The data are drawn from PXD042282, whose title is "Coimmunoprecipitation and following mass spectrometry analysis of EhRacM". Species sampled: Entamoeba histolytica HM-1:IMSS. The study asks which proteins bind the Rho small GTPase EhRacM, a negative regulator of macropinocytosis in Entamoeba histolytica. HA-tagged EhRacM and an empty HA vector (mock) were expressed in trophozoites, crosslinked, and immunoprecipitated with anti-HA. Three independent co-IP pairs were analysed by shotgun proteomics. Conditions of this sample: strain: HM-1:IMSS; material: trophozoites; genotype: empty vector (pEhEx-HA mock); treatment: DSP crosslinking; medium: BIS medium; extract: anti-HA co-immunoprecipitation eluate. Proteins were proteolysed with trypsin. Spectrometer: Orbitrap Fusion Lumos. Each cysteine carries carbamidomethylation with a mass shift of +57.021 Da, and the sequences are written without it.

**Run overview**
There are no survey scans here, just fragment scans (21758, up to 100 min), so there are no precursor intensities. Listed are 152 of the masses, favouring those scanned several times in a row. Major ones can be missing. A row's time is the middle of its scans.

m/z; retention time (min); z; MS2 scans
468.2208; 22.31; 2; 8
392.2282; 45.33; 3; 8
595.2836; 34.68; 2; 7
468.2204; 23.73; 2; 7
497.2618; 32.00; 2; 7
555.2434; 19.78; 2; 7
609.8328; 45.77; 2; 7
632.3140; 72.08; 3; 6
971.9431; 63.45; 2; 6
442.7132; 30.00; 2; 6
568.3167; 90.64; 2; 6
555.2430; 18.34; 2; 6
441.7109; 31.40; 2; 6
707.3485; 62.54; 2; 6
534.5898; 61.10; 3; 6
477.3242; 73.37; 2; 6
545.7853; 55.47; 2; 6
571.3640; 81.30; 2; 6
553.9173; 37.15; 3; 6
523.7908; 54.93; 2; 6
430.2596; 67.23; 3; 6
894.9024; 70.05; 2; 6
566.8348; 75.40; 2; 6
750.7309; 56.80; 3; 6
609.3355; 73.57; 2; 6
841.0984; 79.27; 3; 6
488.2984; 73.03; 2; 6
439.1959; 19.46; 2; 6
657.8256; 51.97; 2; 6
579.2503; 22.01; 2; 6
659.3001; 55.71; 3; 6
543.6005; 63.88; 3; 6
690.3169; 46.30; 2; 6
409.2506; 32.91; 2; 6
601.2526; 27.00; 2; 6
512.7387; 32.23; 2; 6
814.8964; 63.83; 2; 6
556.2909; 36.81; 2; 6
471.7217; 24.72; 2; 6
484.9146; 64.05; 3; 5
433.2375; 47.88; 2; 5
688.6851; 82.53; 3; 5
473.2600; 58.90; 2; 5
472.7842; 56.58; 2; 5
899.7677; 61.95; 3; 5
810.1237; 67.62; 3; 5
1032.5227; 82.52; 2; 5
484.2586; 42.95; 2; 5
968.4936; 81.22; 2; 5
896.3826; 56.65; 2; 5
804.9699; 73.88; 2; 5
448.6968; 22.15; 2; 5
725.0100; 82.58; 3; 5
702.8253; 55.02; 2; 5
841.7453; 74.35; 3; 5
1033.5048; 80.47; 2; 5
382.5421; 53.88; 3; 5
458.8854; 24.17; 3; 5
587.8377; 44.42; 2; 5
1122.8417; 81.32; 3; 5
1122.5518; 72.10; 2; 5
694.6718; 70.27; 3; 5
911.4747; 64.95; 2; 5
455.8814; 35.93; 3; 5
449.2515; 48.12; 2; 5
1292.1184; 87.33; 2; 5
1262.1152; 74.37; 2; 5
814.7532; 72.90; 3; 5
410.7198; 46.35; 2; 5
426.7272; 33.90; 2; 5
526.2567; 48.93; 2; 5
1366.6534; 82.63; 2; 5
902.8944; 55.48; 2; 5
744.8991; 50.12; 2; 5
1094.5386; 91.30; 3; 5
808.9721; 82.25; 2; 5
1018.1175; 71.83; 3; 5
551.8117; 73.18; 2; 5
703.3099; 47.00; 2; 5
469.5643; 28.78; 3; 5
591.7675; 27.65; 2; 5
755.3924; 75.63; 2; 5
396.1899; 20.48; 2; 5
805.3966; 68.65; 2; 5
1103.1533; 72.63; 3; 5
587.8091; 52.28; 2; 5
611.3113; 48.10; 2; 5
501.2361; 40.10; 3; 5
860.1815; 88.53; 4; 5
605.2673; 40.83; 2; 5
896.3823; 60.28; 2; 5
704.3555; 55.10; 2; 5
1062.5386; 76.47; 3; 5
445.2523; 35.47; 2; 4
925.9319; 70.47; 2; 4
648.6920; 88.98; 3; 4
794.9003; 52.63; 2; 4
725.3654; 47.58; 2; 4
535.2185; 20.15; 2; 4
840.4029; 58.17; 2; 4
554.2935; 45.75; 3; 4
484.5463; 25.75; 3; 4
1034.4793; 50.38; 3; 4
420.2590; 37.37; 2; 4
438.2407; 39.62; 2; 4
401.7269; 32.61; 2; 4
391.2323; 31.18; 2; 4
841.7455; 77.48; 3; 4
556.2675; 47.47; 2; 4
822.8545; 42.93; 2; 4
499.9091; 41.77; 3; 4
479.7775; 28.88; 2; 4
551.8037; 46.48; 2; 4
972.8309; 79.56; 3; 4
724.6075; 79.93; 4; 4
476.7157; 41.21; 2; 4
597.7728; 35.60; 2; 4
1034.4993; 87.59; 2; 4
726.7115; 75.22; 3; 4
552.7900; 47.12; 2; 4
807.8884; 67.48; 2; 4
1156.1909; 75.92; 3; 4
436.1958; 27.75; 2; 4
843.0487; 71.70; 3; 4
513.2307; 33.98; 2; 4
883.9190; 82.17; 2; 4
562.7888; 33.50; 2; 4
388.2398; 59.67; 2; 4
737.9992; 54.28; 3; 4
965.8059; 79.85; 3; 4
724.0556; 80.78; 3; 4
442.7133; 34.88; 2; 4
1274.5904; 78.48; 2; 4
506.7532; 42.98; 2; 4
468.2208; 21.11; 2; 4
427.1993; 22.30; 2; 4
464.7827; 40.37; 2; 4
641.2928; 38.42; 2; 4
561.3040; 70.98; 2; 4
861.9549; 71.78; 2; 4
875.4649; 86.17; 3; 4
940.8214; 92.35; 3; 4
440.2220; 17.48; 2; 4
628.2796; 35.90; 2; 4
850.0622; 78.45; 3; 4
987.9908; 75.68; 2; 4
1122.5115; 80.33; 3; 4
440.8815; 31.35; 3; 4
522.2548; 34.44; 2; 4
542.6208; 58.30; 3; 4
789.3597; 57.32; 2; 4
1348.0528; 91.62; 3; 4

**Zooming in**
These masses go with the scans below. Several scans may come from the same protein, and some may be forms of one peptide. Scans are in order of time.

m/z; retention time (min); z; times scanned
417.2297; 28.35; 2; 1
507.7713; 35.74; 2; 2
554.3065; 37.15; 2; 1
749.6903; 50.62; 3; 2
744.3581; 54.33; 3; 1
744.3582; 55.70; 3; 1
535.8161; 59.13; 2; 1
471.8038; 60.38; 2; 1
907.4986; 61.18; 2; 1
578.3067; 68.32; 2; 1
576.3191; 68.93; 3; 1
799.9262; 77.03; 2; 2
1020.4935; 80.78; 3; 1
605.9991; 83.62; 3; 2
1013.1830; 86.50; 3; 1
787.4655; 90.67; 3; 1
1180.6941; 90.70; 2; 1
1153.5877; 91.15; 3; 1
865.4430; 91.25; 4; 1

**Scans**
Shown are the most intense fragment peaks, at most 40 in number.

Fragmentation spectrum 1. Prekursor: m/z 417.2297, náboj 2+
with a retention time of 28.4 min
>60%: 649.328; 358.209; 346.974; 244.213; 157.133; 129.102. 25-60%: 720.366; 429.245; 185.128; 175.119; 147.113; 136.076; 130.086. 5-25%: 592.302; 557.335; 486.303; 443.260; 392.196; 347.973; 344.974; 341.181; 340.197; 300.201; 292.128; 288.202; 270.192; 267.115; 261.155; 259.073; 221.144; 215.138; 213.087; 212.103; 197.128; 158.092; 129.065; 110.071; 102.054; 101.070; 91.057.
Likeliest peptide: LAGYAPNK
Match confidence: near certain
Other candidates: none in contention
Peak identities:
147.113,y1
261.155,y2
358.209,y3
429.245,y4
592.302,y5
649.328,y6
720.366,y7
185.128,b2
129.102,y1-18
130.086,y1-17
340.197,y3-18
341.181,y3-17
157.133,a2
101.070,int AG-28
129.065,int AG
212.103,int PN
292.128,int AGY
136.076,imm Y

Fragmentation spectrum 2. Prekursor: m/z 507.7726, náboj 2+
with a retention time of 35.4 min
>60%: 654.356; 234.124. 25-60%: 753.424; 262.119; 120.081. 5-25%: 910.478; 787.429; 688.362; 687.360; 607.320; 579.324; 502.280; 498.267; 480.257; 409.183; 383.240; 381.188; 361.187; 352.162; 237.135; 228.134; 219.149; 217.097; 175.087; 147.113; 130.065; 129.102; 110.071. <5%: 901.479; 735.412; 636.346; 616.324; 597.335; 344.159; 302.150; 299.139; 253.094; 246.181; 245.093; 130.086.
Likeliest peptide: NFVGVDHVK
Match confidence: near certain
Other candidates: none in contention
Peak identities:
147.113,y1
246.181,y2
383.240,y3
498.267,y4
597.335,y5
654.356,y6
753.424,y7
262.119,b2
361.187,b3
129.102,y1-18
130.086,y1-17
480.257,y4-18
579.324,y5-18
636.346,y6-18
735.412,y7-18
245.093,b2-17
344.159,b3-17
234.124,a2
237.135,int HV
253.094,int DH
352.162,int VDH
409.183,int GVDH
110.071,imm H
120.081,imm F

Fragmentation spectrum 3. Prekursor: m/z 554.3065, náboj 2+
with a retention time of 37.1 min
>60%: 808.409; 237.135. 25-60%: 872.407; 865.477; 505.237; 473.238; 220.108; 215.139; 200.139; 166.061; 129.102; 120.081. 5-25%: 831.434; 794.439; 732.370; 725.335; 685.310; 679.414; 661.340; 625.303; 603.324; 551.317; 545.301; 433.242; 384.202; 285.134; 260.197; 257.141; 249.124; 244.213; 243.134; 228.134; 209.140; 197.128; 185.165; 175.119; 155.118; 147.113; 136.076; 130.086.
Likeliest peptide: ELADKYQLK
Match confidence: near certain
Other candidates: none in contention
Peak identities:
147.113,y1
260.197,y2
551.317,y4
679.414,y5
794.439,y6
865.477,y7
433.242,y7^2+
243.134,b2
129.102,y1-18
130.086,y1-17
215.139,a2
545.301,precursor-18^2+
136.076,imm Y

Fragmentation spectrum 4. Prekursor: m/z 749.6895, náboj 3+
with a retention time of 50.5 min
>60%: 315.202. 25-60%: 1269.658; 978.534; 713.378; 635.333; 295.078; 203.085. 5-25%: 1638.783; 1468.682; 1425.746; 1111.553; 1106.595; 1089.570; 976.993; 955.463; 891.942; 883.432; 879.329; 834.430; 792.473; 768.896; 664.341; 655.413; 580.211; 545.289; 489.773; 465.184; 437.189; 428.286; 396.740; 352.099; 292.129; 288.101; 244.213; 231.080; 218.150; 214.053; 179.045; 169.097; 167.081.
Likeliest peptide: M(+15.99)M(+15.99)GLDNQGVYQGEHGGILPAK
Match confidence: near certain
Other candidates: none in contention
Peak identities:
218.150,y2
315.202,y3
428.286,y4
655.413,y7
792.473,y8
396.740,y8^2+
978.534,y10
489.773,y10^2+
1106.595,y11
1269.658,y12
635.333,y12^2+
1425.746,y14
713.378,y14^2+
834.430,y16^2+
891.942,y17^2+
976.993,y19^2+
295.078,b2
352.099,b3
465.184,b4
580.211,b5
879.329,b8
1089.570,y11-17
545.289,y11-17^2+
768.896,y15-17^2+
883.432,y17-17^2+
231.080,b2-64
288.101,b3-64
437.189,a4
169.097,int PA
292.129,int YQ

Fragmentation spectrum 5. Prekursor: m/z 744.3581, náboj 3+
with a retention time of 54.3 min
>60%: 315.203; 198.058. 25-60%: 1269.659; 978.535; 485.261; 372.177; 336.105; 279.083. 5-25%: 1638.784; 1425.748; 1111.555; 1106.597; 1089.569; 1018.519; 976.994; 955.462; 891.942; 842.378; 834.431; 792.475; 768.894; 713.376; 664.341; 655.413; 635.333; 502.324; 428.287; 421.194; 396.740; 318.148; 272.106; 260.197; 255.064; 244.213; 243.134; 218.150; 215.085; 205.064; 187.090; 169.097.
Compared with scan 4, the neutral mass is about 15.99 Da lighter. Recurring here: that scan's y11, y12, y12^2+, y14, y14^2+, y16^2+, y17^2+ and y19^2+. Moved by the same mass: scan 4's b2 to 279.083, b3 to 336.105.
Likeliest peptide: MM(+15.99)GLDNQGVYQGEHGGILPAK
Match confidence: toss-up
Other candidates: M(+15.99)MGLDNQGVYQGEHGGILPAK (toss-up)
The doubt is over which residue is modified.
Peak identities, assuming the first:
218.150,y2
315.203,y3
428.287,y4
655.413,y7
792.475,y8
396.740,y8^2+
978.535,y10
1106.597,y11
1269.659,y12
635.333,y12^2+
1425.748,y14
713.376,y14^2+
834.431,y16^2+
891.942,y17^2+
976.994,y19^2+
279.083,b2
336.105,b3
1089.569,y11-17
768.894,y15-17^2+
215.085,b2-64
272.106,b3-64
169.097,int PA
205.064,int M(+15.99)G
318.148,int M(+15.99)GL

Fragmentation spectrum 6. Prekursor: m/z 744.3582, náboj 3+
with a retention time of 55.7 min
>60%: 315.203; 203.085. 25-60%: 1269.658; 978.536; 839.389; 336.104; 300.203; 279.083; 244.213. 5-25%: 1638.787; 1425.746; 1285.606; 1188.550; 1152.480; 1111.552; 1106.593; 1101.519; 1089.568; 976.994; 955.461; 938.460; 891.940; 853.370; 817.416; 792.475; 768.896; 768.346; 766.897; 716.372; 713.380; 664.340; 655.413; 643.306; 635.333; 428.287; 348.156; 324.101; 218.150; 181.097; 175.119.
Compared with scan 4, this peptide measures about 15.99 Da lighter. Recurring here: that scan's y10, y11, y12, y12^2+, y14, y14^2+, y17^2+ and y19^2+. Moved by the same mass: scan 4's b2 to 279.083, b3 to 336.104.
Likeliest peptide: MM(+15.99)GLDNQGVYQGEHGGILPAK
Match confidence: toss-up
Other candidates: M(+15.99)MGLDNQGVYQGEHGGILPAK (toss-up)
The doubt is over which residue is modified.
Peak identities, assuming the first:
218.150,y2
315.203,y3
428.287,y4
655.413,y7
792.475,y8
978.536,y10
1106.593,y11
1269.658,y12
635.333,y12^2+
1425.746,y14
713.380,y14^2+
891.940,y17^2+
976.994,y19^2+
279.083,b2
336.104,b3
1089.568,y11-17
768.896,y15-17^2+

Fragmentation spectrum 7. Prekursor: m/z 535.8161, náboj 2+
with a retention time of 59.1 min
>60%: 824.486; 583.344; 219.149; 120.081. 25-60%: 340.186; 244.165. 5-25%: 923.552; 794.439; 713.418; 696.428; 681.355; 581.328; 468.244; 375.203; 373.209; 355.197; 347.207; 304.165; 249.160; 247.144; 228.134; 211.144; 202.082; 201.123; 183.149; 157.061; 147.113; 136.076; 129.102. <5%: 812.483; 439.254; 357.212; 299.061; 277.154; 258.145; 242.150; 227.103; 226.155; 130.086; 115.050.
Likeliest peptide: FVGAIPIEPK
Match confidence: near certain
Other candidates: none in contention
Peak identities:
147.113,y1
244.165,y2
373.209,y3
583.344,y5
696.428,y6
824.486,y8
923.552,y9
247.144,b2
304.165,b3
375.203,b4
129.102,y1-18
130.086,y1-17
226.155,y2-18
355.197,y3-18
219.149,a2
347.207,a4
183.149,int IP-28
211.144,int IP
227.103,int EP
228.134,int VGA
242.150,int GAI
340.186,int PIE
120.081,imm F

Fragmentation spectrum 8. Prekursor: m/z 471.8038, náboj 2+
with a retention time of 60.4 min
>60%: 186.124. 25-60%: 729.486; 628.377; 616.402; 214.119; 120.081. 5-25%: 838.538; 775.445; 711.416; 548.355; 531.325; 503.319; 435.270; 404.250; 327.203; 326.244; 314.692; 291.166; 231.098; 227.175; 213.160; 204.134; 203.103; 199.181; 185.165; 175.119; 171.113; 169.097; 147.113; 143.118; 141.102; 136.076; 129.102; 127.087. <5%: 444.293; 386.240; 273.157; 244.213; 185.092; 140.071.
Likeliest peptide: NVILVLSGK
Match confidence: near certain
Other candidates: none in contention
Peak identities:
147.113,y1
204.134,y2
291.166,y3
404.250,y4
503.319,y5
616.402,y6
729.486,y7
214.119,b2
327.203,b3
129.102,y1-18
273.157,y3-18
386.240,y4-18
186.124,a2
185.165,int VI-28
199.181,int IL-28
213.160,int VI
227.175,int IL
326.244,int VIL

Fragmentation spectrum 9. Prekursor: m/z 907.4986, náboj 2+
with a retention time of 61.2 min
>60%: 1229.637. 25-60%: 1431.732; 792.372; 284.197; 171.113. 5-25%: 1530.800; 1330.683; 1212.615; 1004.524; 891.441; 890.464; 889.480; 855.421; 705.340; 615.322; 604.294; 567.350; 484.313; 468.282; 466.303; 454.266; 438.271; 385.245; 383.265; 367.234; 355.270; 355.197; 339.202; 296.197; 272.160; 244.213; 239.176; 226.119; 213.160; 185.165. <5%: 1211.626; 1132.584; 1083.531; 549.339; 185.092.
Likeliest peptide: AVIVTTPQLVSTNDVEK
Match confidence: near certain
Other candidates: none in contention
Peak identities:
604.294,y5
705.340,y6
792.372,y7
891.441,y8
1004.524,y9
1132.584,y10
1229.637,y11
615.322,y11^2+
1330.683,y12
1431.732,y13
1530.800,y14
171.113,b2
284.197,b3
383.265,b4
484.313,b5
1211.626,y11-18
1212.615,y11-17
466.303,b5-18
567.350,b6-18
355.270,a4
185.165,int VI-28
213.160,int VI
226.119,int PQ
339.202,int PQL
438.271,int PQLV

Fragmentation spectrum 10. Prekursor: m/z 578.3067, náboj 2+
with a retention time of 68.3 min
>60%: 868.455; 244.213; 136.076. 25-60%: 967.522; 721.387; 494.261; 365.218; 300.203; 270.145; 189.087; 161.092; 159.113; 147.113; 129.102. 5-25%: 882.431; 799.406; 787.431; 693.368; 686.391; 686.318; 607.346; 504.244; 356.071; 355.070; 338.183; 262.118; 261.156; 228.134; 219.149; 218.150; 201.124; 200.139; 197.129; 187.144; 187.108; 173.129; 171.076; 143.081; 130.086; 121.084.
Likeliest peptide: TSVFNIEFAK
Match confidence: near certain
Other candidates: none in contention
Peak identities:
147.113,y1
218.150,y2
365.218,y3
494.261,y4
607.346,y5
721.387,y6
868.455,y7
967.522,y8
189.087,b2
129.102,y1-18
130.086,y1-17
200.139,y2-18
201.124,y2-17
171.076,b2-18
270.145,b3-18
161.092,a2
159.113,int SV-28
187.108,int SV
228.134,int NI
262.118,int FN
504.244,int FNIE

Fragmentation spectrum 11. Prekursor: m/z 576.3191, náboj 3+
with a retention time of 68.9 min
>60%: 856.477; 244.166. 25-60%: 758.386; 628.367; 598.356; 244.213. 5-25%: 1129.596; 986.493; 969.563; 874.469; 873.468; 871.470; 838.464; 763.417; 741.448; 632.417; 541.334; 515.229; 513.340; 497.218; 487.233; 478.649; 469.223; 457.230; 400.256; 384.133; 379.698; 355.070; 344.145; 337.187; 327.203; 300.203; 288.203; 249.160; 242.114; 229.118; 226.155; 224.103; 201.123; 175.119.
Likeliest peptide: KTGILDIDLCGPSIPK
Match confidence: near certain
Other candidates: none in contention
Peak identities:
244.166,y2
541.334,y5
598.356,y6
758.386,y7
379.698,y7^2+
871.470,y8
986.493,y9
400.256,b4
513.340,b5
628.367,b6
741.448,b7
856.477,b8
969.563,b9
1129.596,b10
226.155,y2-18
838.464,b8-18
201.123,int SI
224.103,int GPS-18
229.118,int LD
242.114,int GPS
344.145,int DID
457.230,int LDID

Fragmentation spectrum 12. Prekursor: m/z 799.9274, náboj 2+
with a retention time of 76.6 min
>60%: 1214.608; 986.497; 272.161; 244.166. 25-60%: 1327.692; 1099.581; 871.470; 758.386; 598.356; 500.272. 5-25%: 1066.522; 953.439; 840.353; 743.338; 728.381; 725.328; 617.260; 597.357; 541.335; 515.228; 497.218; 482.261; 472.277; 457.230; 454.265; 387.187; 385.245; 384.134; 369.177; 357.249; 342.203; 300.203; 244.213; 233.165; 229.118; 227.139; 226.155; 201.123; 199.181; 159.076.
Relative to scan 11, the neutral mass is about 128.10 Da lighter. Recurring here: scan 11's y2, y5, y6, y7, y8 and y9. Shifted by that mass: scan 11's b4 to 272.161 (b3 here), b5 to 385.245 (b4 here), b6 to 500.272 (b5 here), b8 to 728.381 (b7 here).
Likeliest peptide: TGILDIDLCGPSIPK
Match confidence: near certain
Other candidates: none in contention
Peak identities:
244.166,y2
357.249,y3
541.335,y5
598.356,y6
758.386,y7
871.470,y8
986.497,y9
1099.581,y10
1214.608,y11
1327.692,y12
159.076,b2
272.161,b3
385.245,b4
500.272,b5
728.381,b7
226.155,y2-18
227.139,y2-17
482.261,b5-18
472.277,a5
201.123,int SI
229.118,int LD
342.203,int ILD
457.230,int LDID

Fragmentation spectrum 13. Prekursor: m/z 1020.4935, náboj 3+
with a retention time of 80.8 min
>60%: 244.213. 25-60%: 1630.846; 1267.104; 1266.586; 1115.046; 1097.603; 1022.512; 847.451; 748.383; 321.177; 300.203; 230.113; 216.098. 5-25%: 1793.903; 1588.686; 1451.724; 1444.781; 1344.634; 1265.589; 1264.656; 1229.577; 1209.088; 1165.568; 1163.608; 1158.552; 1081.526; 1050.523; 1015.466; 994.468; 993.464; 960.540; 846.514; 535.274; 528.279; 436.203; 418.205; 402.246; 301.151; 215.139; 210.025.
Likeliest peptide: AQTNIDSTGQSYYGESFLHIVNVVDSSK
Match confidence: near certain
Other candidates: none in contention
Peak identities:
321.177,y3
436.203,y4
535.274,y5
748.383,y7
847.451,y8
960.540,y9
1097.603,y10
1444.781,y13
1630.846,y15
1793.903,y16
1022.512,y18^2+
1115.046,y20^2+
1165.568,y21^2+
1209.088,y22^2+
1266.586,y23^2+
301.151,b3
528.279,b5
216.098,int TN
230.113,int QT

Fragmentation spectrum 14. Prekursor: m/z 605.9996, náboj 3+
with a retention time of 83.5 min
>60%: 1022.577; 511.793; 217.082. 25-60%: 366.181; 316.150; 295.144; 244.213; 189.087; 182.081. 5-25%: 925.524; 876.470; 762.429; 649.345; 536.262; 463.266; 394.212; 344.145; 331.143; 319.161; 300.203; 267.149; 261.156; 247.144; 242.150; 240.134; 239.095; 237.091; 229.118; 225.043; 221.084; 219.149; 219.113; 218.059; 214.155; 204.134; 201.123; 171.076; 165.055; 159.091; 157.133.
Likeliest peptide: SEVFFAIPPFGHLINK
Match confidence: very likely
Other candidates: none in contention
Peak identities:
261.156,y2
925.524,y8
463.266,y8^2+
1022.577,y9
511.793,y9^2+
217.082,b2
316.150,b3
189.087,a2
201.123,int EV-28
219.113,int FA
219.149,int VF-28
229.118,int EV
247.144,int VF
267.149,int FF-28
295.144,int FF
366.181,int FFA
394.212,int VFF
536.262,int PPFGH
649.345,int PPFGHL

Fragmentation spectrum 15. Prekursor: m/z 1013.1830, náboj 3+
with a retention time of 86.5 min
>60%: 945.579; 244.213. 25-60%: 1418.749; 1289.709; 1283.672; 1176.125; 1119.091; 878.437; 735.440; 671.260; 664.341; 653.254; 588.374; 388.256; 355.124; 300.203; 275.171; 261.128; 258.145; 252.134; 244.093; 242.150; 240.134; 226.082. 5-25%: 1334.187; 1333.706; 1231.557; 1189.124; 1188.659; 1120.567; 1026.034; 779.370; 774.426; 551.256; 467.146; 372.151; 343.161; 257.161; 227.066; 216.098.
Likeliest peptide: QDQTNTLSVFDIEKETNEPIFSLLQK
Match confidence: very likely
Other candidates: none in contention
Peak identities:
275.171,y2
388.256,y3
588.374,y5
735.440,y6
945.579,y8
1188.659,y10
1289.709,y11
1418.749,y12
1026.034,y17^2+
1119.091,y19^2+
1333.706,y23^2+
244.093,b2
372.151,b3
257.161,y2-18
258.145,y2-17
226.082,b2-18
227.066,b2-17
355.124,b3-17
671.260,b6-17
1231.557,b11-18
216.098,a2
242.150,int LQ

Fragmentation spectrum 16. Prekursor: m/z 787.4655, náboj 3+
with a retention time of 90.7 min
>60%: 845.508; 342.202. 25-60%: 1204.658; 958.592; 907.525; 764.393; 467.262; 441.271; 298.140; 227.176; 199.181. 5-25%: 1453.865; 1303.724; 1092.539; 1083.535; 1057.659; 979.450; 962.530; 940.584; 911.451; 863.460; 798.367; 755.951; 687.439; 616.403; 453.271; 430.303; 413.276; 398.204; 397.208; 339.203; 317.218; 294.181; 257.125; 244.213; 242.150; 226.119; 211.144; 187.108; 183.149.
Likeliest peptide: LIDVPIQQPAEVVLGTASVLGIK
Match confidence: near certain
Other candidates: none in contention
Peak identities:
317.218,y3
430.303,y4
616.403,y6
687.439,y7
845.508,y9
958.592,y10
1057.659,y11
1453.865,y15
227.176,b2
342.202,b3
441.271,b4
907.525,b8
1204.658,b11
1303.724,b12
413.276,y4-17
940.584,y10-18
199.181,a2
183.149,int PI-28
187.108,int SV
211.144,int PI
226.119,int QP
242.150,int IQ
257.125,int QQ
298.140,int PAE
339.203,int PIQ
397.208,int PAEV
467.262,int PIQQ

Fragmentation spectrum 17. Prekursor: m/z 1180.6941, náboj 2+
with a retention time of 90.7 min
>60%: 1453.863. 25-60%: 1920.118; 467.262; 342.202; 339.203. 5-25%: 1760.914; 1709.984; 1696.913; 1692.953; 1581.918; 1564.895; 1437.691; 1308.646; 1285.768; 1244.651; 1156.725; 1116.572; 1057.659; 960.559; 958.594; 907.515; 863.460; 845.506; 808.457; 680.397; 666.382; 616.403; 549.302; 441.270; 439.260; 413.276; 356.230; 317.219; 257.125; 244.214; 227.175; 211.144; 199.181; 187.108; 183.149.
Same neutral mass as scan 16, in a different charge state and at about the same time. The peaks in common include scan 16's b4, b8, y3, y6, y9, y10, y11 and y15.
Likeliest peptide: LIDVPIQQPAEVVLGTASVLGIK
Match confidence: near certain
Other candidates: none in contention
Peak identities:
317.219,y3
616.403,y6
845.506,y9
958.594,y10
1057.659,y11
1156.725,y12
1285.768,y13
1453.863,y15
1581.918,y16
1709.984,y17
1920.118,y19
960.559,y19^2+
227.175,b2
342.202,b3
441.270,b4
907.515,b8
413.276,y4-17
1564.895,y16-17
1692.953,y17-17
199.181,a2
183.149,int PI-28
187.108,int SV
211.144,int PI
257.125,int QQ
339.203,int PIQ
467.262,int PIQQ

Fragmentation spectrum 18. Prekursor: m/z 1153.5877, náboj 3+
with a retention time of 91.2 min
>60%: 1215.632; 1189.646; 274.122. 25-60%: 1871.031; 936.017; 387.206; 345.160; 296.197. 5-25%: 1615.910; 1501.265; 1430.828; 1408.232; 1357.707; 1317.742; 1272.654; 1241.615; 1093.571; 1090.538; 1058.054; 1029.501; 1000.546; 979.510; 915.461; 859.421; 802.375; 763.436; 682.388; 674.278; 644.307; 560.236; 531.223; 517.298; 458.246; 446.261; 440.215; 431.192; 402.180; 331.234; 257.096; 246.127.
Likeliest peptide: ICLAGETGLNPFADEPSANALKPITDFVADLAK
Match confidence: near certain
Other candidates: none in contention
Peak identities:
331.234,y3
446.261,y4
517.298,y5
763.436,y7
979.510,y9
1189.646,y11
1317.742,y12
1430.828,y13
1615.910,y15
1871.031,y18
936.017,y18^2+
1000.546,y19^2+
1058.054,y20^2+
1093.571,y21^2+
1215.632,y23^2+
1272.654,y24^2+
1357.707,y26^2+
1408.232,y27^2+
1501.265,y29^2+
274.122,b2
387.206,b3
458.246,b4
644.307,b6
802.375,b8
915.461,b9
1029.501,b10
246.127,a2
345.160,int CLA
402.180,int CLAG
431.192,int PFAD
560.236,int PFADE

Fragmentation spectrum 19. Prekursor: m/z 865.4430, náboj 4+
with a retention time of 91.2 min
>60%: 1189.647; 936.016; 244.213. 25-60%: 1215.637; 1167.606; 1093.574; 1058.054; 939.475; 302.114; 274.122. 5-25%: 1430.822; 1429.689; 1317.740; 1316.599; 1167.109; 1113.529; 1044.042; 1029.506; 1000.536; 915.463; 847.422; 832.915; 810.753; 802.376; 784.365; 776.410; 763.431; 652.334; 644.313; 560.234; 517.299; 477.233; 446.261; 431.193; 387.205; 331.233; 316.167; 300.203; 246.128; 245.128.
Same neutral mass as scan 18, in a different charge state and at about the same time. Recurring here: scan 18's y11, y12, y13, y18^2+, y19^2+, y20^2+, y21^2+ and y23^2+.
Likeliest peptide: ICLAGETGLNPFADEPSANALKPITDFVADLAK
Match confidence: near certain
Other candidates: none in contention
Peak identities:
331.233,y3
446.261,y4
517.299,y5
763.431,y7
1189.647,y11
1317.740,y12
1430.822,y13
936.016,y18^2+
1000.536,y19^2+
1058.054,y20^2+
1093.574,y21^2+
1167.109,y22^2+
1215.637,y23^2+
810.753,y23^3+
274.122,b2
387.205,b3
644.313,b6
802.376,b8
915.463,b9
1029.506,b10
784.365,b8-18
246.128,a2
245.128,int PF
316.167,int PFA
431.193,int PFAD
477.233,int ITDF
560.234,int PFADE
1167.606,y22^2+ M+1

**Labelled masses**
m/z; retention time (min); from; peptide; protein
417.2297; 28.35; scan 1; LAGYAPNK; Eukaryotic translation initiation factor 2A (C4M7M0)
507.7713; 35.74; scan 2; NFVGVDHVK; Nucleotide binding protein 2, putative (C4LZB2)
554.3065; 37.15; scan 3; ELADKYQLK; Nucleotide binding protein 2, putative (C4LZB2)
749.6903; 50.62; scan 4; M(+15.99)M(+15.99)GLDNQGVYQGEHGGILPAK; Nucleotide binding protein 2, putative (C4LZB2)
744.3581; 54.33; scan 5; MM(+15.99)GLDNQGVYQGEHGGILPAK (site uncertain); Nucleotide binding protein 2, putative (C4LZB2)
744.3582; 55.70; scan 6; MM(+15.99)GLDNQGVYQGEHGGILPAK (site uncertain); Nucleotide binding protein 2, putative (C4LZB2)
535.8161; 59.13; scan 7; FVGAIPIEPK; Nucleotide binding protein 2, putative (C4LZB2)
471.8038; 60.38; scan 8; NVILVLSGK; Nucleotide binding protein 2, putative (C4LZB2)
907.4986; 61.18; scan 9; AVIVTTPQLVSTNDVEK; Nucleotide binding protein 2, putative (C4LZB2)
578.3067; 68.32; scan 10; TSVFNIEFAK; Eukaryotic translation initiation factor 2A (C4M7M0)
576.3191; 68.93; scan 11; KTGILDIDLCGPSIPK; Nucleotide binding protein 2, putative (C4LZB2)
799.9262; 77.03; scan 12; TGILDIDLCGPSIPK; Nucleotide binding protein 2, putative (C4LZB2)
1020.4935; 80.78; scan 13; AQTNIDSTGQSYYGESFLHIVNVVDSSK; Eukaryotic translation initiation factor 2A (C4M7M0)
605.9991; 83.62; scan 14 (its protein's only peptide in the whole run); SEVFFAIPPFGHLINK; Transmembrane protein (C4M726) (rests on one peptide)
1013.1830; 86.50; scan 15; QDQTNTLSVFDIEKETNEPIFSLLQK; Eukaryotic translation initiation factor 2A (C4M7M0)
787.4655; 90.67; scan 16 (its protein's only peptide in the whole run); LIDVPIQQPAEVVLGTASVLGIK; Proteasome subunit beta (C4LZF8) (rests on one peptide)
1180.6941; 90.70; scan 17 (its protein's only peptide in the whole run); LIDVPIQQPAEVVLGTASVLGIK; Proteasome subunit beta (C4LZF8) (rests on one peptide)
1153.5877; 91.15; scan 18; ICLAGETGLNPFADEPSANALKPITDFVADLAK; Nucleotide binding protein 2, putative (C4LZB2)
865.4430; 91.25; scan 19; ICLAGETGLNPFADEPSANALKPITDFVADLAK; Nucleotide binding protein 2, putative (C4LZB2)

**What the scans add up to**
- Scans 1, 10, 13 and 15: 4 peptides of Eukaryotic translation initiation factor 2A (EHI_200070, C4M7M0). These scans cover residues 26-35, 38-45, 109-134 and 249-276 of its 493 residues.
- Scans 2, 3, 4, 5, 6, 7, 8, 9, 11, 12, 18 and 19: 9 peptides of Nucleotide binding protein 2, putative (EHI_000610, C4LZB2). These scans cover residues 9-26, 48-84, 162-178 and 219-270 of its 273 residues.